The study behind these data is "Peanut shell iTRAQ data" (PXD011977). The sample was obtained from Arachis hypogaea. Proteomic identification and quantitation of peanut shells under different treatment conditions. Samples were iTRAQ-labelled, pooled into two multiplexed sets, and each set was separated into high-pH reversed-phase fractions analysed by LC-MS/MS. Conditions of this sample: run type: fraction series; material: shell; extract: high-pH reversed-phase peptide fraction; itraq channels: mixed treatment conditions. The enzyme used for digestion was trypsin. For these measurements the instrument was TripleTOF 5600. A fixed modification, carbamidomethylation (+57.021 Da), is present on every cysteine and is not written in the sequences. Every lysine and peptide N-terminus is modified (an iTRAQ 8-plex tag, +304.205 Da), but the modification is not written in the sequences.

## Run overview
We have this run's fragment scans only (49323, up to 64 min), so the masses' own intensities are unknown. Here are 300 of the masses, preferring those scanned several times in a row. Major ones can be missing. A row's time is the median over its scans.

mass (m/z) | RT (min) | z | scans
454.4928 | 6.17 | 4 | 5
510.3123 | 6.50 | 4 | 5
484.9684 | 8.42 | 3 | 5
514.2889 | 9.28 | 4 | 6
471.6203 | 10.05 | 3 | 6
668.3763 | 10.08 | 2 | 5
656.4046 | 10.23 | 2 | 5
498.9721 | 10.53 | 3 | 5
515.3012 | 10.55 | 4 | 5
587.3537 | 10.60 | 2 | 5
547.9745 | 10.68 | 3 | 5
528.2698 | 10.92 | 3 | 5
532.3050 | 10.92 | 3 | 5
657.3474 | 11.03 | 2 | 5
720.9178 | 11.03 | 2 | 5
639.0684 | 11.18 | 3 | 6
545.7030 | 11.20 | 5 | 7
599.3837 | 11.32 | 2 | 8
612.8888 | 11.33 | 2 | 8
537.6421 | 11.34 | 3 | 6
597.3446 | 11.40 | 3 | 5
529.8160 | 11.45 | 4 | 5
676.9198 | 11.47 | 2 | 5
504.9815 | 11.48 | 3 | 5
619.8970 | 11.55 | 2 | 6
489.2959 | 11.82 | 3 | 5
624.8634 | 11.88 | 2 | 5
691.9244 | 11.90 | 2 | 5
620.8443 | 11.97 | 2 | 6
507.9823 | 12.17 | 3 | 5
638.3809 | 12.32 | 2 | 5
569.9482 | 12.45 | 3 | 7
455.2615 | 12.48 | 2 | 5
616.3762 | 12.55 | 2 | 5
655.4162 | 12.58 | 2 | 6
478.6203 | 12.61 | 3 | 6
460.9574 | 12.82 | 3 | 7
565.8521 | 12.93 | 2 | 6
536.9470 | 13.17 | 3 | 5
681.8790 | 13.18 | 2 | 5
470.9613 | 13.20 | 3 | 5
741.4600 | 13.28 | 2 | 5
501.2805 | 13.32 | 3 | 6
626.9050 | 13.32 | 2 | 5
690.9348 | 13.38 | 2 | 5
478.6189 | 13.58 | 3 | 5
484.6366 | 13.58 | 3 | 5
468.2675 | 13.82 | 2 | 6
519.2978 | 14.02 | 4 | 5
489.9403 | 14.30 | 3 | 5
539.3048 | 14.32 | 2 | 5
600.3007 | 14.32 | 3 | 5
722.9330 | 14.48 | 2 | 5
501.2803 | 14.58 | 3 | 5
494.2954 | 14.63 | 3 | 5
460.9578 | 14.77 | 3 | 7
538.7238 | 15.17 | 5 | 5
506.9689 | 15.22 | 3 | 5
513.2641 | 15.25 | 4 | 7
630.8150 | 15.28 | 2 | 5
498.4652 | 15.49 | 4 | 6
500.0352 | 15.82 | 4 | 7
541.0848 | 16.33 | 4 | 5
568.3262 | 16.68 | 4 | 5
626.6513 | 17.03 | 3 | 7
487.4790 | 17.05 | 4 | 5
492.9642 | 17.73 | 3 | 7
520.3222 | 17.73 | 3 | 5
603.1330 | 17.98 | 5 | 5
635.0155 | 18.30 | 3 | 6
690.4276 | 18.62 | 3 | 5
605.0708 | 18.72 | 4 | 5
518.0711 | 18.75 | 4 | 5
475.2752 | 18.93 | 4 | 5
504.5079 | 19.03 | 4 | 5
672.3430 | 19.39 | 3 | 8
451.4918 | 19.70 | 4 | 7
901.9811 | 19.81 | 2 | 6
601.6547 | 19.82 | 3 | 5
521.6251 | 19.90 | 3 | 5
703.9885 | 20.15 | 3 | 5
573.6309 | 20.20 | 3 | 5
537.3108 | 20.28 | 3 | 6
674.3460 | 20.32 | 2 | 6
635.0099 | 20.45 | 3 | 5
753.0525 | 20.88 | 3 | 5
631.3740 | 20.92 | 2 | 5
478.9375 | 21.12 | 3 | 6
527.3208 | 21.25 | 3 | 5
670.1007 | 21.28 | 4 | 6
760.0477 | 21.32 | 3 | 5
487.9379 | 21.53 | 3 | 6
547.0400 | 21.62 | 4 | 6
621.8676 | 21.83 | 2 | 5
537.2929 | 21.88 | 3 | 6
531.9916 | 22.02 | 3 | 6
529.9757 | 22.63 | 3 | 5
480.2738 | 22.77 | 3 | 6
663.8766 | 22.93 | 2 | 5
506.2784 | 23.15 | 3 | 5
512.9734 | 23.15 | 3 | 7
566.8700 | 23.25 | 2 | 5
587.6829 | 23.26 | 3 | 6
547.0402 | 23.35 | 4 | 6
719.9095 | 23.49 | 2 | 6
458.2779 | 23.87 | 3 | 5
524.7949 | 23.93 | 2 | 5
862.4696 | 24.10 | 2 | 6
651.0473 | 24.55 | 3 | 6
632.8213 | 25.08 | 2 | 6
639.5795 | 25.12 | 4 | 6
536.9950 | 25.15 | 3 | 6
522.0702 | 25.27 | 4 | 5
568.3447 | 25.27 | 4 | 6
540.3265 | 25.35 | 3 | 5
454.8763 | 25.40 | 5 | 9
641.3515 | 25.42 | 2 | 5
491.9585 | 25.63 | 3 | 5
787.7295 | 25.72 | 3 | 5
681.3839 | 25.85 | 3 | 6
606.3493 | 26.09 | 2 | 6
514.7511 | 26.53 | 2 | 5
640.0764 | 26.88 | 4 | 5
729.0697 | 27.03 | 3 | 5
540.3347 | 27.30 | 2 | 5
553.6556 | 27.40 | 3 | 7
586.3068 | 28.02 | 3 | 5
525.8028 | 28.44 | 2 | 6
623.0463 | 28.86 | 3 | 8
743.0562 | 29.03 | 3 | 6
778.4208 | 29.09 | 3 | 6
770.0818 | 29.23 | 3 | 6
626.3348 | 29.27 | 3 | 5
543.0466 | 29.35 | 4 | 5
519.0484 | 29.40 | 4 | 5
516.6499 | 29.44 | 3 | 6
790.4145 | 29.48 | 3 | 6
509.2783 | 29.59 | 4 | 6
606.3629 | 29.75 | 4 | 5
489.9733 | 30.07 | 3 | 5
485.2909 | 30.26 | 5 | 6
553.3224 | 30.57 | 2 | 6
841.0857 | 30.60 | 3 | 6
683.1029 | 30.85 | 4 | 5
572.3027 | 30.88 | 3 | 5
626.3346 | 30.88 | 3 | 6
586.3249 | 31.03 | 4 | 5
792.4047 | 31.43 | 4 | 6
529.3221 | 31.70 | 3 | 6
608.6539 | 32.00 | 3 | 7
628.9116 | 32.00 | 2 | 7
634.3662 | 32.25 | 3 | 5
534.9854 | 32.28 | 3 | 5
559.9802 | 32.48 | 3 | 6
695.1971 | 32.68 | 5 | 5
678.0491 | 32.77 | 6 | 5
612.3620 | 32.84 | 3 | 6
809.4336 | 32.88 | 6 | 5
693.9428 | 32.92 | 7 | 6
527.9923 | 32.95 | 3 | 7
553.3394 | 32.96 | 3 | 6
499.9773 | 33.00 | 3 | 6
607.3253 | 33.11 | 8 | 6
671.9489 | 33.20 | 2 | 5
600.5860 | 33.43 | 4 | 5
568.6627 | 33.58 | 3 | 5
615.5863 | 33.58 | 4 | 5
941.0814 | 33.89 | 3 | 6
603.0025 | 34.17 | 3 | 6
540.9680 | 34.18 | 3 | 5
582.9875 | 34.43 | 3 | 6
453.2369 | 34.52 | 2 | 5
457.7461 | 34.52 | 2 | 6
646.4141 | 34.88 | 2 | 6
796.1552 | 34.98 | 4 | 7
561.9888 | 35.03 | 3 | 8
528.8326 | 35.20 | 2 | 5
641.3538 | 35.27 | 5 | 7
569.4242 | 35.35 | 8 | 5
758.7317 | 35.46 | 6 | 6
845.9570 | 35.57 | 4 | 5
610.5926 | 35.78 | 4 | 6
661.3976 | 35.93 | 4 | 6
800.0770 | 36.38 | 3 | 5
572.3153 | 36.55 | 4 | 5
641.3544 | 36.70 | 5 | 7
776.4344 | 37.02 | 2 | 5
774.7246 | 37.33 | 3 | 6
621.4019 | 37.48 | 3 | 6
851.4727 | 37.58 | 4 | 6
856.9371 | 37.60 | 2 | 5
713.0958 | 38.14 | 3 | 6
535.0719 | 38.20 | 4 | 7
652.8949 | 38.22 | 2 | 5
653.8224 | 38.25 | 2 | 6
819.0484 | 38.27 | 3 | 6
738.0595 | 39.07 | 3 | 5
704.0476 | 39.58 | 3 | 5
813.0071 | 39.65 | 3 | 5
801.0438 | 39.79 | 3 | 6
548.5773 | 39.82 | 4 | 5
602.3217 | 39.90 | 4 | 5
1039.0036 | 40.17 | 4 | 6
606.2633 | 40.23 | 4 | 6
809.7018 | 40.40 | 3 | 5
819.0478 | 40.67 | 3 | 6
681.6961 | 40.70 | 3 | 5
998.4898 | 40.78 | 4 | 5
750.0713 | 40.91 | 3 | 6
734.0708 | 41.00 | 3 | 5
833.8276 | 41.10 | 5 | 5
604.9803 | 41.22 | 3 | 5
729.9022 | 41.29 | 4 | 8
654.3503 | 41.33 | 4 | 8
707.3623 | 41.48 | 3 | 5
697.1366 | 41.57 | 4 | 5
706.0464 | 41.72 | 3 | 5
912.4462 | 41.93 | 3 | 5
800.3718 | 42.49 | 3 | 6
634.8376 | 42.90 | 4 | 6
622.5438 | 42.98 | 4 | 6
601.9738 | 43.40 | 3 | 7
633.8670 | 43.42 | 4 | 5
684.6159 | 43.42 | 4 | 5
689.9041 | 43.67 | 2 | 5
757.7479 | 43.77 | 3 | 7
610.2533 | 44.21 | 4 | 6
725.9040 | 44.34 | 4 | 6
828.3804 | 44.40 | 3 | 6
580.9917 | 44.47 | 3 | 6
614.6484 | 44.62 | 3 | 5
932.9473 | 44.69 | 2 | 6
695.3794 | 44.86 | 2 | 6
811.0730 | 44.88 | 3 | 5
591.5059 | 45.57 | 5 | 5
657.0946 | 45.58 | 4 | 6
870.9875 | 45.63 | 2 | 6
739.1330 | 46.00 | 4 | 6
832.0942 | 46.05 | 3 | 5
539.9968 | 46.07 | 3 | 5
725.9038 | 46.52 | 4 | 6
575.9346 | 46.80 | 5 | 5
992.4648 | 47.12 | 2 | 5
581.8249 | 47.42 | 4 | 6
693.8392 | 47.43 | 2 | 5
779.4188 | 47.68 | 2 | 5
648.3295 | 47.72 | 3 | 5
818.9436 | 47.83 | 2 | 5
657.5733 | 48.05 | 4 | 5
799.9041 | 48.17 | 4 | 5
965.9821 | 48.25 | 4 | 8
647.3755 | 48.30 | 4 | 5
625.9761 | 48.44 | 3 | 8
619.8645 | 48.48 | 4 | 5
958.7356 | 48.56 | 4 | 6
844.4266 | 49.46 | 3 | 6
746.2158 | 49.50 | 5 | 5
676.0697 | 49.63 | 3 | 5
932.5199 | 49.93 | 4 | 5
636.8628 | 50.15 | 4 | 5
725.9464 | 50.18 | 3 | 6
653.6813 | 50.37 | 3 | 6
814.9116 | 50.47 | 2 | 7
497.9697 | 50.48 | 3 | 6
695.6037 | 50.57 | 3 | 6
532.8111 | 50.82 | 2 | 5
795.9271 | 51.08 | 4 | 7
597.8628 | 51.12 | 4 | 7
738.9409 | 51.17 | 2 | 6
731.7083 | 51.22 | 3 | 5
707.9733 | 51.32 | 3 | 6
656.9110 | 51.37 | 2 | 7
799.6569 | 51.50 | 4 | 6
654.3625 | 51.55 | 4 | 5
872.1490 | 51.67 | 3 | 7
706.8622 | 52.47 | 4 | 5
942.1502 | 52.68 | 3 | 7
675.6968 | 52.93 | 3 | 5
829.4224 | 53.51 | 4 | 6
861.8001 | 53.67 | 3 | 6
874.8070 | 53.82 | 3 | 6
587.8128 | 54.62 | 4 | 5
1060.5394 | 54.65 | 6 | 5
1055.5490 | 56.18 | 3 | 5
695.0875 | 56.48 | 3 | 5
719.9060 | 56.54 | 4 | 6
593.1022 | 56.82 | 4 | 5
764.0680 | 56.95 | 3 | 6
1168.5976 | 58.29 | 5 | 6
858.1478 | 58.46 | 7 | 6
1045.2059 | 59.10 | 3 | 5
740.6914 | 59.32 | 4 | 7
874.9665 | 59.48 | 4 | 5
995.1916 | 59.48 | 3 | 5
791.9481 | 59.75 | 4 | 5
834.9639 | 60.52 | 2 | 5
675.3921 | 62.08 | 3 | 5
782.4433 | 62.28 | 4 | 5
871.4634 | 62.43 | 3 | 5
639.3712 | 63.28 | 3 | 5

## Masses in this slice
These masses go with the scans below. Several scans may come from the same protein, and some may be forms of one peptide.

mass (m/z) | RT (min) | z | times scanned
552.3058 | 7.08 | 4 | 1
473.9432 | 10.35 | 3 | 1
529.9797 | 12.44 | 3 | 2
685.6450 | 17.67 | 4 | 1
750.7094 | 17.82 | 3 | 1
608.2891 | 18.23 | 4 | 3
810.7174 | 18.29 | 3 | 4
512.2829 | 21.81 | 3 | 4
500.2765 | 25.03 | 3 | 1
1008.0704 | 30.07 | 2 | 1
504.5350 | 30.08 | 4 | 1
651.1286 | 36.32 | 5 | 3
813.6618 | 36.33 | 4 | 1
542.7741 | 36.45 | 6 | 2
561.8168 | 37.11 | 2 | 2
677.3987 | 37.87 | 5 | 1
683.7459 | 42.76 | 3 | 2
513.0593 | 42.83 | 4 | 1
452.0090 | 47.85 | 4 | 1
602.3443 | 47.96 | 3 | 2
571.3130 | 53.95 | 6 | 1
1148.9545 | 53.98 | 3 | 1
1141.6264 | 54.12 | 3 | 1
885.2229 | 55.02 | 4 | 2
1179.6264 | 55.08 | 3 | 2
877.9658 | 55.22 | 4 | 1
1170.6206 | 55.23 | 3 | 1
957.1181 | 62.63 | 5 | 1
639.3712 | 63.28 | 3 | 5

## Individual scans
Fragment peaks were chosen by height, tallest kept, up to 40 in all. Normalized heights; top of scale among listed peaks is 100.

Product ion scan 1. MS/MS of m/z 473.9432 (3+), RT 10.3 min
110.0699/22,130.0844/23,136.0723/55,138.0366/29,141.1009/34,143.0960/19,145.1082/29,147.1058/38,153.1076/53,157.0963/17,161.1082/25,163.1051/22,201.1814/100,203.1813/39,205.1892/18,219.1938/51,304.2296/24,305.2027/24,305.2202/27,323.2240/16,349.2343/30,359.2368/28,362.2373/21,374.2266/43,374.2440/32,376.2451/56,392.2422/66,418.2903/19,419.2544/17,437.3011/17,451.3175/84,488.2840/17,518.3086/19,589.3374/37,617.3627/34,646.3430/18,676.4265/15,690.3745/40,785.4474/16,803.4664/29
Best match: SPQLTTEAIR (confidence 90%)
Protein: Long-chain-fatty-acid--CoA ligase (Ahy_A09g045230, A0A445BLX1)
Matched peaks: 359.2368: y3 | 392.2422: b1 | 488.2840: y4 | 589.3374: y5 | 617.3627: b3 | 690.3745: y6 | 785.4474: y7-H2O | 803.4664: y7

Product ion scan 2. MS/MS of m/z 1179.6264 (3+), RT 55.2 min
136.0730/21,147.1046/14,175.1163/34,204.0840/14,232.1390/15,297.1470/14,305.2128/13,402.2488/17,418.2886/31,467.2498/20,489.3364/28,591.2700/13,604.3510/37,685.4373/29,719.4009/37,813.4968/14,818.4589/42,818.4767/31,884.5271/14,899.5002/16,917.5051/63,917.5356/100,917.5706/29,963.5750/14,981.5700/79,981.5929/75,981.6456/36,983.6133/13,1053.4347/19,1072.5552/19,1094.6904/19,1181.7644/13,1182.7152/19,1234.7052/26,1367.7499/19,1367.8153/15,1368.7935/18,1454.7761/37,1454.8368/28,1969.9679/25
Best match: LAN(+0.98)DVVPGYSFGCVNAISGESIPAQGLLGLGR (confidence 99%)
Protein: a variant or close relative of Peptidase A1 domain-containing protein (Ahy_A07g033407, A0A445C9G1)
Matched peaks: 136.0730: Imm-Y | 175.1163: y1 | 232.1390: y2 | 305.2128: cleaved tag | 402.2488: y4 | 418.2886: b1 | 489.3364: b2 | 604.3510: b3 | 685.4373: y7 | 719.4009: b4 | 813.4968: y8 | 818.4589: b5 | 884.5271: y9 | 899.5002: b6-H2O | 917.5051: y19-H2O++ | 917.5356: b6 | 981.5929: y10 | 1367.7499: y14 | 1454.7761: y15 | 1969.9679: b16

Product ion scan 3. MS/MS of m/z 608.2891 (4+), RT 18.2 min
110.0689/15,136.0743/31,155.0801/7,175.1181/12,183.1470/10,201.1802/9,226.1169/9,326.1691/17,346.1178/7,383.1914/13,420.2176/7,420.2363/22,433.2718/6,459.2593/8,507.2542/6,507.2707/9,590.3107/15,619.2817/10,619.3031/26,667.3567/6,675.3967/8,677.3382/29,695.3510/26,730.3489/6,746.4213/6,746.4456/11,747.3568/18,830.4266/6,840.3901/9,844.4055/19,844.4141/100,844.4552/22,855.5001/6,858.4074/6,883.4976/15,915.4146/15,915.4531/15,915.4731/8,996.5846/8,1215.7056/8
Best match: DSTSYGPLDCSVPQCGQVR (confidence 99%)
Protein: Peptidase A1 domain-containing protein (Ahy_A07g033407, A0A445C9G1)
Matched peaks: 136.0743: Imm-Y | 155.0801: internal GP | 175.1181: y1 | 226.1169: internal PQ | 326.1691: internal PLD | 346.1178: internal QCG | 383.1914: internal GPLD | 420.2363: b1 | 459.2593: y4 | 507.2542: y9-NH3++ | 507.2707: b2 | 590.3107: b3-H2O | 619.3031: y5 | 667.3567: a4 | 677.3382: b4-H2O | 695.3510: b4 | 747.3568: y6 | 840.3901: b5-H2O | 844.4055: y7 | 858.4074: b5 | 915.4531: b6

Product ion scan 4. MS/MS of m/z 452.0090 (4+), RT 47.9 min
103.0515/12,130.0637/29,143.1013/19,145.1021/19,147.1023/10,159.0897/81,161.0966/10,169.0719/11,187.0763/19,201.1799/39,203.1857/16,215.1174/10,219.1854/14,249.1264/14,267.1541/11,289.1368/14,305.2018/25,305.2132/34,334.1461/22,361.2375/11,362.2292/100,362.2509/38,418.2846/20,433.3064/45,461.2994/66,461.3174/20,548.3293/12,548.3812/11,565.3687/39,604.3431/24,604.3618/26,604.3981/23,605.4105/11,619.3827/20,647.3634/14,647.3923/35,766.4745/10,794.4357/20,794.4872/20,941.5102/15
Best match: GVWFFEGLNK (confidence 99%)
Protein: a variant or close relative of Alpha/beta hydrolase fold-3 domain-containing protein (Ahy_A05g025002, A0A445D803)
Matched peaks: 159.0897: Imm-W | 362.2292: b1 | 433.3064: a2 | 461.2994: b2 | 548.3293: y2-NH3 | 565.3687: y2 | 619.3827: a3 | 647.3923: b3 | 794.4357: b4 | 941.5102: b5

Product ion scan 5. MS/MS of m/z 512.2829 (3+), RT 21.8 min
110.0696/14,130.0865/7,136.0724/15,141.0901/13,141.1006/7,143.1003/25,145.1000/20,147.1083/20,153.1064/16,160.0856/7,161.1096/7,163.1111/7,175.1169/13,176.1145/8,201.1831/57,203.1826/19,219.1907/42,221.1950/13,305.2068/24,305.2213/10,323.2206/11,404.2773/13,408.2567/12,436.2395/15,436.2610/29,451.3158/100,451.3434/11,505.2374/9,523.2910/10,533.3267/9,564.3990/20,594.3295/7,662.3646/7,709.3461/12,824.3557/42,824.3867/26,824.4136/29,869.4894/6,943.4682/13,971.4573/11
Best match: MSADDFIK (confidence 95%)
Protein: SEC7 domain-containing protein (Ahy_B04g071711, A0A444ZLF4)
Matched peaks: 408.2567: a1 | 436.2610: b1 | 451.3158: y1 | 523.2910: b2 | 564.3990: y2 | 594.3295: b3 | 709.3461: b4 | 824.3867: b5 | 971.4573: b6

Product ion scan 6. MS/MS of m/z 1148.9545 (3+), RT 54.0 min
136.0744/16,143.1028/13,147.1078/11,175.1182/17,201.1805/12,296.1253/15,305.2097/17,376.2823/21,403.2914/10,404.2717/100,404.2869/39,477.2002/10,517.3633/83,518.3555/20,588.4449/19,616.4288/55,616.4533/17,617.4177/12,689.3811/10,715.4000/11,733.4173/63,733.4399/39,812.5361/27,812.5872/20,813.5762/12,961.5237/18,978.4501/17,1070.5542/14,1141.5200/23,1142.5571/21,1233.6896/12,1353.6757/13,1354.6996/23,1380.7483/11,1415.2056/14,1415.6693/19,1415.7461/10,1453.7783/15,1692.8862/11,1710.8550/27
Best match: VLVPVPSEYLAFDPNTGSGTIIDSGTVITR, carrying a sodium ion in place of a proton (+21.982 Da) at an undetermined site (confidence 40%)
Protein: Peptidase A1 domain-containing protein (Ahy_A07g033407, A0A445C9G1), if the peptide is right
Matched peaks: 136.0744: Imm-Y | 175.1182: y1 | 305.2097: cleaved tag | 376.2823: a1 | 404.2869: b1 | 517.3633: b2 | 588.4449: a3 | 616.4288: b3 | 715.4000: y7-H2O | 733.4173: y7 | 961.5237: y9 | 1415.2056: y27++

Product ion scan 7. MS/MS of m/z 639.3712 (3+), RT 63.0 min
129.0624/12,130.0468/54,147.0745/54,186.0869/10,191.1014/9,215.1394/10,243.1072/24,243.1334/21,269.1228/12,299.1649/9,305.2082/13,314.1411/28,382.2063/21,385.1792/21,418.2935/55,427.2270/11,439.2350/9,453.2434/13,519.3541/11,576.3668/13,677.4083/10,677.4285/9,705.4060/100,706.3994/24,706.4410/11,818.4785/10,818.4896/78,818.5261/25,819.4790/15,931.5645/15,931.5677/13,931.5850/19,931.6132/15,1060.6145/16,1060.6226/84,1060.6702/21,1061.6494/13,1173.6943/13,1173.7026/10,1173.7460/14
Best match: ITGEILEIVAGANALQ (confidence 99%)
Protein: F-ATPase gamma subunit (Ahy_A04g021217, A0A445DJL9)
Matched peaks: 147.0745: y1 | 186.0869: internal AN | 243.1072: internal GAN | 243.1334: y2-NH3 | 418.2935: b1 | 427.2270: y4-H2O | 519.3541: b2 | 576.3668: b3 | 677.4083: a4 | 705.4060: b4 | 818.4896: b5 | 931.5850: b6 | 1060.6226: b7 | 1173.7026: b8

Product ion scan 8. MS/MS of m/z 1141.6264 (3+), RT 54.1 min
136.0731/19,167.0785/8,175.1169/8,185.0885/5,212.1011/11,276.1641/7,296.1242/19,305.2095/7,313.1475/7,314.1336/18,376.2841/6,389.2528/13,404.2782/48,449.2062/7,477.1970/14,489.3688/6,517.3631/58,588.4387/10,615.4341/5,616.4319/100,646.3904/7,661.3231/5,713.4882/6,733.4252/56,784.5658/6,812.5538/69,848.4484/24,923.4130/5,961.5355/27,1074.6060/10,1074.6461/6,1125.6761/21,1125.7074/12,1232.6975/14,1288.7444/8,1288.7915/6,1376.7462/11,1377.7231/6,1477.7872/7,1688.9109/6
Best match: VLVPVPSEYLAFDPNTGSGTIIDSGTVITR (confidence 99%)
Protein: Peptidase A1 domain-containing protein (Ahy_A07g033407, A0A445C9G1)
Matched peaks: 136.0731: Imm-Y | 175.1169: y1 | 212.1011: internal PN | 276.1641: y2 | 296.1242: internal PSE-H2O | 314.1336: internal PSE | 376.2841: a1 | 389.2528: y3 | 404.2782: b1 | 477.1970: internal PSEY | 489.3688: a2 | 517.3631: b2 | 588.4387: a3 | 616.4319: b3 | 646.3904: y6 | 661.3231: internal PSEYLA | 713.4882: b4 | 733.4252: y7 | 784.5658: a5 | 812.5538: b5 | 848.4484: y8 | 961.5355: y9 | 1074.6060: y10 | 1125.6761: b8 | 1232.6975: y12 | 1288.7444: b9 | 1376.7462: y14 | 1477.7872: y15 | 1688.9109: y17

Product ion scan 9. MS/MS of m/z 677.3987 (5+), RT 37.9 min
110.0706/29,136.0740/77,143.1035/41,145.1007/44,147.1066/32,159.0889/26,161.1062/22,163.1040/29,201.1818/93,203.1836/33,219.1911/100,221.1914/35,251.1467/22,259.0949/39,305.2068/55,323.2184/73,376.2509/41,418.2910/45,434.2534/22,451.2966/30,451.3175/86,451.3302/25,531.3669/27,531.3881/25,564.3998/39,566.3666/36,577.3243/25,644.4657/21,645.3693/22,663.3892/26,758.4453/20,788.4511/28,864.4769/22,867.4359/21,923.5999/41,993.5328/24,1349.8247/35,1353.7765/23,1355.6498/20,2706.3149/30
Best match: none found

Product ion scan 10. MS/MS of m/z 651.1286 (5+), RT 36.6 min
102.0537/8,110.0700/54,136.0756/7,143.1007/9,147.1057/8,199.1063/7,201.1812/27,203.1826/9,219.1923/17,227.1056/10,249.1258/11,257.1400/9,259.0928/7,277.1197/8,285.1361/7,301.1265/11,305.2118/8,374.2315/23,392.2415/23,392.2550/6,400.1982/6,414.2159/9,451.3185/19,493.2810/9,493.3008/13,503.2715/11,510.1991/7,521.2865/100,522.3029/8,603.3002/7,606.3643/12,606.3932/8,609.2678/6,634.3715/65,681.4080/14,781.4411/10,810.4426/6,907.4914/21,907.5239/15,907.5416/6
Best match: SELFEEAGEDHVYHIFHPETEK (confidence 90%)
Protein: Alpha/beta hydrolase fold-3 domain-containing protein (Ahy_A05g025002, A0A445D803)
Matched peaks: 102.0537: Imm-E | 110.0700: Imm-H | 136.0756: Imm-Y | 257.1400: internal FH-CO | 259.0928: internal EE | 277.1197: internal FE | 285.1361: internal FH | 301.1265: internal YH | 305.2118: cleaved tag | 392.2415: b1 | 400.1982: internal HVY | 414.2159: internal YHI | 451.3185: y1 | 503.2715: b2-H2O | 521.2865: b2 | 634.3715: b3 | 681.4080: y3 | 781.4411: b4 | 810.4426: y4 | 907.4914: y5

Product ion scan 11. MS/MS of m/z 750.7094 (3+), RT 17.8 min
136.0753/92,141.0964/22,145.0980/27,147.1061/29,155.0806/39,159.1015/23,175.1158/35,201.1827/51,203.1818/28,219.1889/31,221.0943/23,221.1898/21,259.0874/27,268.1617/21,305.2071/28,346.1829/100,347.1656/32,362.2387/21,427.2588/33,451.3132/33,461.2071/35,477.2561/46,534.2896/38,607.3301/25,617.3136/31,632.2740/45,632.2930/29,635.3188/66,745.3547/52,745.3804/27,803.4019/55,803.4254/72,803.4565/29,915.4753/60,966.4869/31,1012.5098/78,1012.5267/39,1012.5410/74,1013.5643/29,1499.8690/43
Best match: GN(+0.98)GTPAYGGSAPGLLGNN(+0.98)GNR (confidence 90%); GN(+0.98)GTPAYGGSAPGLLGNNGN(+0.98)R (confidence 10%)
Protein: GBF-interacting protein 1 N-terminal domain-containing protein (Ahy_B04g069756, A0A444ZDI8)
Matched peaks, taking the likeliest candidate: 136.0753: Imm-Y | 155.0806: internal PG | 175.1158: y1 | 346.1829: y3 | 362.2387: b1 | 461.2071: y4 | 477.2561: b2 | 534.2896: b3 | 607.3301: a4 | 617.3136: b4-H2O | 632.2740: y6 | 635.3188: b4 | 745.3547: y7 | 803.4254: b6 | 915.4753: y9 | 966.4869: b7 | 1012.5098: y10

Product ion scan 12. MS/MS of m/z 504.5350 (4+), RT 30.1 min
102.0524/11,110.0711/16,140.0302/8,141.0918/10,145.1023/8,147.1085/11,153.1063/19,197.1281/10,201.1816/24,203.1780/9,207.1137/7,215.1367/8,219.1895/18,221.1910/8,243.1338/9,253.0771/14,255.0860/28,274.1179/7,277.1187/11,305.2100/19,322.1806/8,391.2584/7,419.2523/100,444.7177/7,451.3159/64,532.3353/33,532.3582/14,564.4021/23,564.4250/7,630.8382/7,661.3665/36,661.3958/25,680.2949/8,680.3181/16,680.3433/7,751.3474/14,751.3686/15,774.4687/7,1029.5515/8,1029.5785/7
Best match: NIELEGSFEQIK (confidence 90%)
Protein: C3H1-type domain-containing protein (Ahy_A06g026645, A0A445CL62)
Matched peaks: 305.2100: cleaved tag | 391.2584: a1 | 419.2523: b1 | 451.3159: y1 | 532.3353: b2 | 564.4021: y2 | 661.3665: b3 | 774.4687: b4 | 1029.5515: b7-H2O

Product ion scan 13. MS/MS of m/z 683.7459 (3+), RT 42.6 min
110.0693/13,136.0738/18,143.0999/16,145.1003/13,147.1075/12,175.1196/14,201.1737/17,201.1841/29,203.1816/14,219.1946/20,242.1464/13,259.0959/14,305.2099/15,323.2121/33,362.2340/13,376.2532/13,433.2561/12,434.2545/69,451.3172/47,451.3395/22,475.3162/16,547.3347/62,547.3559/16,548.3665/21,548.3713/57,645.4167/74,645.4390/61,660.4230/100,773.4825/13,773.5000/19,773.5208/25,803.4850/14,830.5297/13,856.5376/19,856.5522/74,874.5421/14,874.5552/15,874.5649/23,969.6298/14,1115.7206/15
Best match: ELLLTLQMSAPPK (confidence 99%)
Protein: C3H1-type domain-containing protein (Ahy_A06g026645, A0A445CL62)
Matched peaks: 242.1464: internal LQ | 305.2099: cleaved tag | 323.2121: y3++ | 434.2545: b1 | 451.3172: y1 | 547.3347: b2 | 548.3713: y2 | 645.4167: y3 | 660.4230: b3 | 773.5000: b4 | 803.4850: y5 | 856.5376: b5-H2O | 874.5552: b5 | 969.6298: b6-H2O

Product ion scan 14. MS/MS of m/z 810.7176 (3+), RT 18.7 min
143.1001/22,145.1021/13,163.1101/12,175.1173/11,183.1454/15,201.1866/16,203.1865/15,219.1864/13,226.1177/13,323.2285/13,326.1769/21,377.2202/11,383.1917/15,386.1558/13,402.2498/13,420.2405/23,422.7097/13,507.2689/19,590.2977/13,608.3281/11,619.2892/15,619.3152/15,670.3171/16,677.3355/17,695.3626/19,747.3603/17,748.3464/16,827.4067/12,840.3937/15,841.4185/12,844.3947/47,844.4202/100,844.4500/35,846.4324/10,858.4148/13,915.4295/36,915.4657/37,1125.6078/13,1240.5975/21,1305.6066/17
Same neutral mass as scan 3, in a different charge state. The peaks in common include that scan's b1, b2, b4, b5, y1, y5, y6 and y7.
Best match: DSTSYGPLDCSVPQCGQVR (confidence 99%)
Protein: Peptidase A1 domain-containing protein (Ahy_A07g033407, A0A445C9G1)
Matched peaks: 175.1173: y1 | 226.1177: internal PQ | 383.1917: internal GPLD | 402.2498: y3 | 420.2405: b1 | 422.7097: y7++ | 507.2689: b2 | 590.2977: b3-H2O | 608.3281: b3 | 619.2892: y5 | 677.3355: b4-H2O | 695.3626: b4 | 747.3603: y6 | 840.3937: b5-H2O | 844.4202: y7 | 858.4148: b5 | 915.4295: b6 | 1240.5975: b9

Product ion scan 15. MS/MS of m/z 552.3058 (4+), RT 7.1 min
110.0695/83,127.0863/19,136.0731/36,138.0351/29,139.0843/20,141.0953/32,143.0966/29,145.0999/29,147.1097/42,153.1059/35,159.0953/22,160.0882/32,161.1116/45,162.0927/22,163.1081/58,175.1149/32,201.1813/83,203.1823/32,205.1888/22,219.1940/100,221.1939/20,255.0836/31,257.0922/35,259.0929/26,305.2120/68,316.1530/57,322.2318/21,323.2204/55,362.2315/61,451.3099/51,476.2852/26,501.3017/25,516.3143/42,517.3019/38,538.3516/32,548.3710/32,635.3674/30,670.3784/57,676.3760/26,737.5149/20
Best match: GPGPGPGPLPSHSEPSK (confidence 90%)
Protein: CDP-diacylglycerol--glycerol-3-phosphate 1-phosphatidyltransferase (PGP1, H9L792)
Matched peaks: 110.0695: Imm-H | 305.2120: cleaved tag | 362.2315: b1 | 451.3099: y1 | 516.3143: b3 | 538.3516: y2 | 670.3784: b5

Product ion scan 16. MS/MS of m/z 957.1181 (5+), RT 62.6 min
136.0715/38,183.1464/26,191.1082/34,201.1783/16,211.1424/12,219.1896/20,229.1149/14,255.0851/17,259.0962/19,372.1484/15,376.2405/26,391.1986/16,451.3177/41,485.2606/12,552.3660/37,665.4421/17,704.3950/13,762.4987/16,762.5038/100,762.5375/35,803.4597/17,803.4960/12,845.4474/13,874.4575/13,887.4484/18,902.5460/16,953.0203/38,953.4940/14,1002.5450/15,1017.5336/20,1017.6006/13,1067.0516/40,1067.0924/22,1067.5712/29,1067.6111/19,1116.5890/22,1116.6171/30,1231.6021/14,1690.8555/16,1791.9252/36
Best match: AQEAVVN(+0.98)GRPFSETLVEVLYNINEQLQTEDIDVPLTK (confidence 65%)
Protein: F-ATPase gamma subunit (Ahy_A04g021217, A0A445DJL9), if the peptide is right
Matched peaks: 211.1424: internal PL | 372.1484: internal NEQ | 391.1986: internal LYN | 451.3177: y1 | 552.3660: y2 | 665.4421: y3 | 704.3950: b4 | 762.5038: y4 | 803.4597: b5 | 887.4484: b14-H2O++ | 953.0203: b15++ | 953.4940: prec-H2O^5 | 1002.5450: b16++ | 1017.5336: b7 | 1067.0516: b17++ | 1116.5890: b18++ | 1690.8555: b13 | 1791.9252: b14

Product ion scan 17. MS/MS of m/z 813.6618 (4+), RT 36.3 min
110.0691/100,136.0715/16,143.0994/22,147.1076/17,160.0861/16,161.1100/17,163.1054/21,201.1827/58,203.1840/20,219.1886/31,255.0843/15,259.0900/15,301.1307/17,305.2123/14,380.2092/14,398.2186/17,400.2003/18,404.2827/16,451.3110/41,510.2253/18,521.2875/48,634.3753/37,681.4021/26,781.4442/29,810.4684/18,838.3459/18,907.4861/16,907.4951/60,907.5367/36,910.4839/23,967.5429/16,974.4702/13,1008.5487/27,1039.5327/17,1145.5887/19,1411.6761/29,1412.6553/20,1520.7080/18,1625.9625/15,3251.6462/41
The same neutral mass as scan 10, in a different charge state and at about the same time. Shared peaks include that scan's b2, b3, b4, y1, y3 and y5.
Best match: SELFEEAGEDHVYHIFHPETEK (confidence 90%)
Protein: Alpha/beta hydrolase fold-3 domain-containing protein (Ahy_A05g025002, A0A445D803)
Matched peaks: 110.0691: Imm-H | 301.1307: internal YH | 305.2123: cleaved tag | 398.2186: internal HIF | 400.2003: internal HVY | 451.3110: y1 | 521.2875: b2 | 634.3753: b3 | 681.4021: y3 | 781.4442: b4 | 907.4951: y5 | 910.4839: b5 | 974.4702: b14++ | 1039.5327: b6 | 1411.6761: b10

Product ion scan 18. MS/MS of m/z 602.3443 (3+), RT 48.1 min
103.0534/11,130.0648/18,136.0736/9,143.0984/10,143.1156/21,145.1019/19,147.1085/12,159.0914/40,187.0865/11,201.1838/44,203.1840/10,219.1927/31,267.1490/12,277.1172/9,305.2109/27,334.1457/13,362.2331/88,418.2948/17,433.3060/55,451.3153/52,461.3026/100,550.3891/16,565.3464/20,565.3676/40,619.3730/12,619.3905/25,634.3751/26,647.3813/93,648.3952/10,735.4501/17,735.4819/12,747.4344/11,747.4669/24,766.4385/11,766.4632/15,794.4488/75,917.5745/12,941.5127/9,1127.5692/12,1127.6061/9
The same neutral mass as scan 4, at another charge and at about the same time. The peaks in common include that scan's b1, b2, b3, b4, b5 and y2.
Best match: GVWFFEGLNK (confidence 99%)
Protein: a variant or close relative of Alpha/beta hydrolase fold-3 domain-containing protein (Ahy_A05g025002, A0A445D803)
Matched peaks: 159.0914: Imm-W | 277.1172: internal FE | 305.2109: cleaved tag | 362.2331: b1 | 433.3060: a2 | 451.3153: y1 | 461.3026: b2 | 565.3676: y2 | 619.3905: a3 | 647.3813: b3 | 794.4488: b4 | 941.5127: b5 | 1127.5692: b7

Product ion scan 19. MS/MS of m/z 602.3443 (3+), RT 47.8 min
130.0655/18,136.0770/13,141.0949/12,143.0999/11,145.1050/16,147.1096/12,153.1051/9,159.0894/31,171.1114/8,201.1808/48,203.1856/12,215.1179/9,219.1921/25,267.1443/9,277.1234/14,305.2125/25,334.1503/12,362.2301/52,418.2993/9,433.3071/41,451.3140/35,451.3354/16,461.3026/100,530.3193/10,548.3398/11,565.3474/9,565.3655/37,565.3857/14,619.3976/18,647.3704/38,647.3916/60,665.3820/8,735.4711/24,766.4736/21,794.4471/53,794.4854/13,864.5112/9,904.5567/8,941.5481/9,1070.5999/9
The same precursor as scan 18 and at about the same time. The peaks in common include that scan's b1, b2, b3, b4, y1 and y2.
Best match: GVWFFEGLNK (confidence 99%)
Protein: a variant or close relative of Alpha/beta hydrolase fold-3 domain-containing protein (Ahy_A05g025002, A0A445D803)
Matched peaks: 159.0894: Imm-W | 171.1114: internal GL | 305.2125: cleaved tag | 362.2301: b1 | 433.3071: a2 | 451.3140: y1 | 461.3026: b2 | 548.3398: y2-NH3 | 565.3655: y2 | 619.3976: a3 | 647.3916: b3 | 735.4711: y4 | 794.4471: b4 | 864.5112: y5

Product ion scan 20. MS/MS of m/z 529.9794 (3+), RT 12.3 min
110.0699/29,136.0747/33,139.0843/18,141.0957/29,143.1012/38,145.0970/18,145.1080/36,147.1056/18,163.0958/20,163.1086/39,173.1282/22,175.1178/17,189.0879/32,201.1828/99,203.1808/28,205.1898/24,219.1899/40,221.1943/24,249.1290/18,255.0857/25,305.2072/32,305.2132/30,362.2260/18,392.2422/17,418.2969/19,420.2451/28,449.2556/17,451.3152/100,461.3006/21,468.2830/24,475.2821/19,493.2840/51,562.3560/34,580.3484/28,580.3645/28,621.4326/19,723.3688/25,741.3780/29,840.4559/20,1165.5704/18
Best match: STLTTSIEK (confidence 98%)
Protein: Thioredoxin domain-containing protein (Ahy_A03g014668, A0A445DYG6)
Matched peaks: 305.2132: cleaved tag | 392.2422: b1 | 451.3152: y1 | 475.2821: b2-H2O | 493.2840: b2 | 562.3560: y2-H2O | 580.3645: y2

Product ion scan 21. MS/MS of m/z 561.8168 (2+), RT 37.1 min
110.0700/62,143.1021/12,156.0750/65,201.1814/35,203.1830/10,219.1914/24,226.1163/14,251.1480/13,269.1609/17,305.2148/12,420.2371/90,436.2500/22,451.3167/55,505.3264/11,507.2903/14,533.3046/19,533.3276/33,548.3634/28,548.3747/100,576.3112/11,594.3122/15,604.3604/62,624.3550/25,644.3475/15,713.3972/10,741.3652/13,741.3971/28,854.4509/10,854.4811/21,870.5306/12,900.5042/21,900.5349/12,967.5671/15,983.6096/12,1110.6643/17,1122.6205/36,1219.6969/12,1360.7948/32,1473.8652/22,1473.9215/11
Best match: MASFILH (confidence 90%); MASFIIH (confidence 5%)
Protein: Alpha/beta hydrolase fold-3 domain-containing protein (Ahy_A05g025002, A0A445D803)
Matched peaks, taking the likeliest candidate: 110.0700: Imm-H | 156.0750: y1 | 251.1480: y2-H2O | 269.1609: y2 | 305.2148: cleaved tag | 436.2500: b1 | 507.2903: b2 | 576.3112: b3-H2O | 594.3122: b3 | 713.3972: a4 | 741.3971: b4 | 854.4811: b5 | 967.5671: b6
Probably mixed in: DIAPQAPIHILIIPK (4+, m/z 562.61): 451.3167: y1 | 533.3276: b2 | 548.3747: y2 | 604.3604: b3 | 900.5042: b6 | 1360.7948: b10 | 1473.8652: b11

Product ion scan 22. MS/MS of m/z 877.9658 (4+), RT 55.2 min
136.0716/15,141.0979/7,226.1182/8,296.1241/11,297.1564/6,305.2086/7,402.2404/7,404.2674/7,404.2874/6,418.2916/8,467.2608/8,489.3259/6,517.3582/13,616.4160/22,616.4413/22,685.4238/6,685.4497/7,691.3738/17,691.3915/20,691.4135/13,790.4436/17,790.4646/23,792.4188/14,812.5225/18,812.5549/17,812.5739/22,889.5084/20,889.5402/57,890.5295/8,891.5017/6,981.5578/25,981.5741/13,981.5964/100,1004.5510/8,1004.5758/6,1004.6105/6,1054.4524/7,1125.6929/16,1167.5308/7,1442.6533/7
Best match: LASDVVPGYSFGCVNAISGESIPAQGLLGLGR (confidence 90%)
Protein: Peptidase A1 domain-containing protein (Ahy_A07g033407, A0A445C9G1)
Matched peaks: 136.0716: Imm-Y | 305.2086: cleaved tag | 402.2404: y4 | 418.2916: b1 | 489.3259: b2 | 685.4238: y7 | 691.3915: b4 | 790.4646: b5 | 889.5402: b6 | 981.5741: y10

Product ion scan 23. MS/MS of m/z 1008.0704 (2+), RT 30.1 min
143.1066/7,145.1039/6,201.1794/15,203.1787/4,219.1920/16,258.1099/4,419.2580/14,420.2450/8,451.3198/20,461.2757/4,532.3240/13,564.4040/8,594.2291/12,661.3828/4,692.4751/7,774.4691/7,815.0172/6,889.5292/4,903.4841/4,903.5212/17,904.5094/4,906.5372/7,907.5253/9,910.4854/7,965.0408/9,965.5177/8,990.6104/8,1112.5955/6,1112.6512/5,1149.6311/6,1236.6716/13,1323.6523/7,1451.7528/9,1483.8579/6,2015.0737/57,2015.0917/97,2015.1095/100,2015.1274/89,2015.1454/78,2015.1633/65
The same neutral mass as scan 12, at another charge and at about the same time. Shared peaks include that scan's b1, b4, y1 and y2.
Best match: NIELEGSFEQIK (confidence 90%)
Protein: C3H1-type domain-containing protein (Ahy_A06g026645, A0A445CL62)
Matched peaks: 419.2580: b1 | 451.3198: y1 | 564.4040: y2 | 661.3828: b3 | 774.4691: b4 | 903.5212: b5 | 1451.7528: b10 | 2015.1274: prec

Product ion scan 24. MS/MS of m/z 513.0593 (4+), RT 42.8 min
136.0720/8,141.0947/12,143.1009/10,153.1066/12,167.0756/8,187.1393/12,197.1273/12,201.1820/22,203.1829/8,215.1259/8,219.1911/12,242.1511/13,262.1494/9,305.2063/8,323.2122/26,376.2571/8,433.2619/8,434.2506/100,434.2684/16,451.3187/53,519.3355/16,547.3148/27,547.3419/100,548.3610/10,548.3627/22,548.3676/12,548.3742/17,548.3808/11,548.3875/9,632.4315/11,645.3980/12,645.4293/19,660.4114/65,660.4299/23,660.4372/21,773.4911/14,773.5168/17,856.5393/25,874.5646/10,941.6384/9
The same neutral mass as scan 13, in a different charge state and at about the same time. Recurring here: that scan's b2, b3, b4, b5, y1, y2, y3 and y3++.
Best match: ELLLTLQMSAPPK (confidence 99%)
Protein: C3H1-type domain-containing protein (Ahy_A06g026645, A0A445CL62)
Matched peaks: 242.1511: internal LQ | 323.2122: y3++ | 434.2506: b1 | 451.3187: y1 | 519.3355: a2 | 547.3419: b2 | 548.3742: y2 | 632.4315: a3 | 645.4293: y3 | 660.4299: b3 | 773.5168: b4 | 856.5393: b5-H2O | 874.5646: b5

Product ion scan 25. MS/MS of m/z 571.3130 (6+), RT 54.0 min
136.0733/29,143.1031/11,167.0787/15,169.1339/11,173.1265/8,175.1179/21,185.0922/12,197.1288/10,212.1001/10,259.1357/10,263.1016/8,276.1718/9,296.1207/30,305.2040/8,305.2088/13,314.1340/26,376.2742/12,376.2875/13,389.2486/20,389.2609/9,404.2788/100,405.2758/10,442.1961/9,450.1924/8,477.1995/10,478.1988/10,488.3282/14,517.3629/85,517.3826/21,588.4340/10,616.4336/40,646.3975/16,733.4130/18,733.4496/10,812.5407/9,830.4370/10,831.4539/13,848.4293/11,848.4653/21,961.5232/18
The same neutral mass as scan 8, at another charge and at about the same time. Shared peaks include scan 8's b5, y1, y2, y3, y6, y7, y8 and y9.
Best match: VLVPVPSEYLAFDPNTGSGTIIDSGTVITR (confidence 90%)
Protein: Peptidase A1 domain-containing protein (Ahy_A07g033407, A0A445C9G1)
Matched peaks: 136.0733: Imm-Y | 167.0787: internal PS-H2O | 169.1339: internal VP-CO | 175.1179: y1 | 185.0922: internal PS | 197.1288: internal VP | 212.1001: internal PN | 259.1357: y2-NH3 | 263.1016: internal FD | 276.1718: y2 | 296.1207: internal PSE-H2O | 305.2088: cleaved tag | 314.1340: internal PSE | 376.2875: a1 | 389.2486: y3 | 404.2788: b1 | 488.3282: y4 | 517.3629: b2 | 588.4340: a3 | 616.4336: b3 | 646.3975: y6 | 733.4130: y7 | 812.5407: b5 | 830.4370: y8-H2O | 848.4293: y8 | 961.5232: y9

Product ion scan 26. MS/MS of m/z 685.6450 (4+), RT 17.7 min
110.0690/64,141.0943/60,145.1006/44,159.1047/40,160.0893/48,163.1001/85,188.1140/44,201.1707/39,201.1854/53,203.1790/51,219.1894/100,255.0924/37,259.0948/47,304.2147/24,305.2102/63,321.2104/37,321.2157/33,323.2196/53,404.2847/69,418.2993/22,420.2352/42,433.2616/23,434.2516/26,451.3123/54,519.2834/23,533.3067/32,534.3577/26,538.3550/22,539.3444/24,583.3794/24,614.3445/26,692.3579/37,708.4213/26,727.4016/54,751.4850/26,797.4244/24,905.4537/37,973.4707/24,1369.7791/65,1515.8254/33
Best match: no confident match

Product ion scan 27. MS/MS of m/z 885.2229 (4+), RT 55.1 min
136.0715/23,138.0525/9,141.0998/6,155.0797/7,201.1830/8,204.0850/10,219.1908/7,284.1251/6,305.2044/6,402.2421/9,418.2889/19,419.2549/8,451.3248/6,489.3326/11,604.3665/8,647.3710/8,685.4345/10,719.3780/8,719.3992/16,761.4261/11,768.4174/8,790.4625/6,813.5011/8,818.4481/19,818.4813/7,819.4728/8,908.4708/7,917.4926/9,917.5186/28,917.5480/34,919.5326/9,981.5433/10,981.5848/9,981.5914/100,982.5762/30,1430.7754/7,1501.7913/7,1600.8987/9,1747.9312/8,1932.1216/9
Best match: LAN(+0.98)DVVPGYSFGCVNAISGESIPAQGLLGLGR isolated at M+1 (confidence 90%)
Protein: a variant or close relative of Peptidase A1 domain-containing protein (Ahy_A07g033407, A0A445C9G1)
Matched peaks: 402.2421: y4 | 418.2889: b1 | 489.3326: b2 | 604.3665: b3 | 647.3710: y13-NH3++ | 685.4345: y7 | 719.3780: b4 | 790.4625: a5 | 813.5011: y8 | 818.4481: b5 | 917.5186: b6 | 981.5848: y10

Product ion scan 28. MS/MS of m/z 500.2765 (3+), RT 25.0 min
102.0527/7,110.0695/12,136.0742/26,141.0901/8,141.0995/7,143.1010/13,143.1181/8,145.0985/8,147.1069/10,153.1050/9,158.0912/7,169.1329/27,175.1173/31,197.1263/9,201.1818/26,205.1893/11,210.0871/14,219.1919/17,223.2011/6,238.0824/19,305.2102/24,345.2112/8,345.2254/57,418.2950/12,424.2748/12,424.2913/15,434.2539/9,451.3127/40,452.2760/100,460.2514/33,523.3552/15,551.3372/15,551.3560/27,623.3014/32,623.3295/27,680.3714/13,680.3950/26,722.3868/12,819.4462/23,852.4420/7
Best match: FVEPVYN(+0.98)AVR (confidence 99%)
Protein: Peptidase A1 domain-containing protein (Ahy_A07g033407, A0A445C9G1)
Matched peaks: 136.0742: Imm-Y | 158.0912: y1-NH3 | 175.1173: y1 | 345.2254: y3 | 424.2913: a1 | 452.2760: b1 | 460.2514: y4 | 523.3552: a2 | 551.3560: b2 | 680.3950: b3 | 722.3868: y6 | 819.4462: y7

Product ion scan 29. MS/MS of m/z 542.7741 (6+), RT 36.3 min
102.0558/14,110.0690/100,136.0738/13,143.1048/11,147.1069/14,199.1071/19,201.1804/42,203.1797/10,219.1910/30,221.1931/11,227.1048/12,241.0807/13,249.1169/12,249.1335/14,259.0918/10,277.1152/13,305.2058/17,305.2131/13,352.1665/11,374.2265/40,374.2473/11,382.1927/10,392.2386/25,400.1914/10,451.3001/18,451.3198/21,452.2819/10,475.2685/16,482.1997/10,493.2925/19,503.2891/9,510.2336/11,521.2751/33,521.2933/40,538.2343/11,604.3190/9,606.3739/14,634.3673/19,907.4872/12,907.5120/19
The same neutral mass as scan 10, at another charge and at about the same time. The peaks in common include that scan's b1, b2, b3, y1 and y5.
Best match: SELFEEAGEDHVYHIFHPETEK (confidence 60%)
Protein: Alpha/beta hydrolase fold-3 domain-containing protein (Ahy_A05g025002, A0A445D803), if the peptide is right
Matched peaks: 102.0558: Imm-E | 110.0690: Imm-H | 136.0738: Imm-Y | 305.2131: cleaved tag | 392.2386: b1 | 451.3198: y1 | 493.2925: a2 | 521.2933: b2 | 606.3739: a3 | 634.3673: b3 | 907.5120: y5

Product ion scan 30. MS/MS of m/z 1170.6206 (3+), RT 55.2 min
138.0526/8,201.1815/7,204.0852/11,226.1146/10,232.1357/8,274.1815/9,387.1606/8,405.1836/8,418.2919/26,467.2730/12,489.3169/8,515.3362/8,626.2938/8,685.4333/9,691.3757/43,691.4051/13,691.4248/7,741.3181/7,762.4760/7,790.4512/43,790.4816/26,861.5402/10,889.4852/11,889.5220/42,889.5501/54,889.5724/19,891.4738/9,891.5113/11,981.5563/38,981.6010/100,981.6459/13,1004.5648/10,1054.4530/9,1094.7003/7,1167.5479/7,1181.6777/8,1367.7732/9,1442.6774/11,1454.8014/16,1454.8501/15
Best match: LASDVVPGYSFGCVNAISGESIPAQGLLGLGR isolated at M+1 (confidence 75%); LASDVVPGYSFGCVN(+0.98)AISGESIPAQGLLGLGR (confidence 10%)
Protein: Peptidase A1 domain-containing protein (Ahy_A07g033407, A0A445C9G1)
Matched peaks, taking the likeliest candidate: 418.2919: b1 | 515.3362: y5 | 685.4333: y7 | 691.4051: b4 | 790.4512: b5 | 861.5402: a6 | 889.5220: b6 | 981.6010: y10 | 1181.6777: y12 | 1367.7732: y14 | 1454.8014: y15

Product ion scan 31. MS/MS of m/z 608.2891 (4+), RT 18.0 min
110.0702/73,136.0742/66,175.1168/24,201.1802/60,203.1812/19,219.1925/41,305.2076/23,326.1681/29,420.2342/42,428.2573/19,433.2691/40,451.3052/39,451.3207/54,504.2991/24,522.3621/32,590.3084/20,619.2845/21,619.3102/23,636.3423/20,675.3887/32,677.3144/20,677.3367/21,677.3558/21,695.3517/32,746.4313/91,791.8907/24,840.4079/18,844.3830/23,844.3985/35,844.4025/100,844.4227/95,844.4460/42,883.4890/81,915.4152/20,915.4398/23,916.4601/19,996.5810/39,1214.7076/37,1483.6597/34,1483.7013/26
The same precursor as scan 3 and at about the same time. Shared peaks include that scan's b1, b4, b6, y1, y5 and y7.
Best match: DSTSYGPLDCSVPQCGQVR (confidence 90%)
Protein: Peptidase A1 domain-containing protein (Ahy_A07g033407, A0A445C9G1)
Matched peaks: 136.0742: Imm-Y | 175.1168: y1 | 326.1681: internal PLD | 420.2342: b1 | 590.3084: b3-H2O | 619.3102: y5 | 677.3367: b4-H2O | 695.3517: b4 | 840.4079: b5-H2O | 844.4025: y7 | 915.4398: b6

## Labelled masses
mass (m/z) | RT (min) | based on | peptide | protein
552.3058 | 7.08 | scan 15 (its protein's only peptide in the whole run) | GPGPGPGPLPSHSEPSK | PGP1 (rests on one peptide)
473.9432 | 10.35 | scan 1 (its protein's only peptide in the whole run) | SPQLTTEAIR | Long-chain-fatty-acid--CoA ligase (A0A445BLX1) (rests on one peptide)
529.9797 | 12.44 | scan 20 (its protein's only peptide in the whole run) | STLTTSIEK | Thioredoxin domain-containing protein (A0A445DYG6) (rests on one peptide)
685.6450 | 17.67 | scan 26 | no label | -
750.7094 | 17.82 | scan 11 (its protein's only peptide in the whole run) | GN(+0.98)GTPAYGGSAPGLLGNN(+0.98)GNR (site uncertain) | GBF-interacting protein 1 N-terminal domain-containing protein (A0A444ZDI8) (rests on one peptide)
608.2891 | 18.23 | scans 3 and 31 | DSTSYGPLDCSVPQCGQVR | Peptidase A1 domain-containing protein (A0A445C9G1)
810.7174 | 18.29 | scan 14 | DSTSYGPLDCSVPQCGQVR | Peptidase A1 domain-containing protein (A0A445C9G1)
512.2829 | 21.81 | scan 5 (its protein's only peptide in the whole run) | MSADDFIK | SEC7 domain-containing protein (A0A444ZLF4) (rests on one peptide)
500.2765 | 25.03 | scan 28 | FVEPVYN(+0.98)AVR | Peptidase A1 domain-containing protein (A0A445C9G1)
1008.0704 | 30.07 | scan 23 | NIELEGSFEQIK | C3H1-type domain-containing protein (A0A445CL62)
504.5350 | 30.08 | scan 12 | NIELEGSFEQIK | C3H1-type domain-containing protein (A0A445CL62)
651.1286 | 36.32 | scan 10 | SELFEEAGEDHVYHIFHPETEK | Alpha/beta hydrolase fold-3 domain-containing protein (A0A445D803)
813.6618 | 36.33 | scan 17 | SELFEEAGEDHVYHIFHPETEK | Alpha/beta hydrolase fold-3 domain-containing protein (A0A445D803)
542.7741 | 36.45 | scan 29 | SELFEEAGEDHVYHIFHPETEK (uncertain) | Alpha/beta hydrolase fold-3 domain-containing protein (A0A445D803), if the peptide is right
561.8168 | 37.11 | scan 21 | MASFILH | Alpha/beta hydrolase fold-3 domain-containing protein (A0A445D803)
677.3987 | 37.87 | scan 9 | no label | -
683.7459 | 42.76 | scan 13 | ELLLTLQMSAPPK | C3H1-type domain-containing protein (A0A445CL62)
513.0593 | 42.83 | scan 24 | ELLLTLQMSAPPK | C3H1-type domain-containing protein (A0A445CL62)
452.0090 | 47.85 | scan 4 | GVWFFEGLNK | a variant or close relative of Alpha/beta hydrolase fold-3 domain-containing protein (A0A445D803)
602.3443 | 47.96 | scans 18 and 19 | GVWFFEGLNK | a variant or close relative of Alpha/beta hydrolase fold-3 domain-containing protein (A0A445D803)
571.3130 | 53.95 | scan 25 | VLVPVPSEYLAFDPNTGSGTIIDSGTVITR | Peptidase A1 domain-containing protein (A0A445C9G1)
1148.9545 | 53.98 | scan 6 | VLVPVPSEYLAFDPNTGSGTIIDSGTVITR + a sodium ion in place of a proton (+21.982 Da) (site open) (only a guess) | Peptidase A1 domain-containing protein (A0A445C9G1), if the peptide is right
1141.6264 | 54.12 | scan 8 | VLVPVPSEYLAFDPNTGSGTIIDSGTVITR | Peptidase A1 domain-containing protein (A0A445C9G1)
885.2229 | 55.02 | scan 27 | LAN(+0.98)DVVPGYSFGCVNAISGESIPAQGLLGLGR isolated at M+1 | a variant or close relative of Peptidase A1 domain-containing protein (A0A445C9G1)
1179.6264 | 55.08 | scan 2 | LAN(+0.98)DVVPGYSFGCVNAISGESIPAQGLLGLGR | a variant or close relative of Peptidase A1 domain-containing protein (A0A445C9G1)
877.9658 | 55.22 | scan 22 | LASDVVPGYSFGCVNAISGESIPAQGLLGLGR | Peptidase A1 domain-containing protein (A0A445C9G1)
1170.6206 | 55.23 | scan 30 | LASDVVPGYSFGCVNAISGESIPAQGLLGLGR isolated at M+1 (uncertain) | Peptidase A1 domain-containing protein (A0A445C9G1)
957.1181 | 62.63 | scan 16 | AQEAVVN(+0.98)GRPFSETLVEVLYNINEQLQTEDIDVPLTK (uncertain) | F-ATPase gamma subunit (A0A445DJL9), if the peptide is right
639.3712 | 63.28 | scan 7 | ITGEILEIVAGANALQ | F-ATPase gamma subunit (A0A445DJL9)

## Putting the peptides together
- Scans 2, 3, 8, 14, 22, 25, 27, 28, 30 and 31: 5 peptides of Peptidase A1 domain-containing protein (Ahy_A07g033407, A0A445C9G1) or of its close relatives. Scan 6 may belong here too.
- Scans 4, 10, 17, 18, 19 and 21: 3 peptides of Alpha/beta hydrolase fold-3 domain-containing protein (Ahy_A05g025002, A0A445D803) or of its close relatives. Scan 29 may belong here too.
- Scans 12, 13, 23 and 24: 2 peptides of C3H1-type domain-containing protein (Ahy_A06g026645, A0A445CL62). These scans cover residues 217-228 and 236-248 of its 295 residues.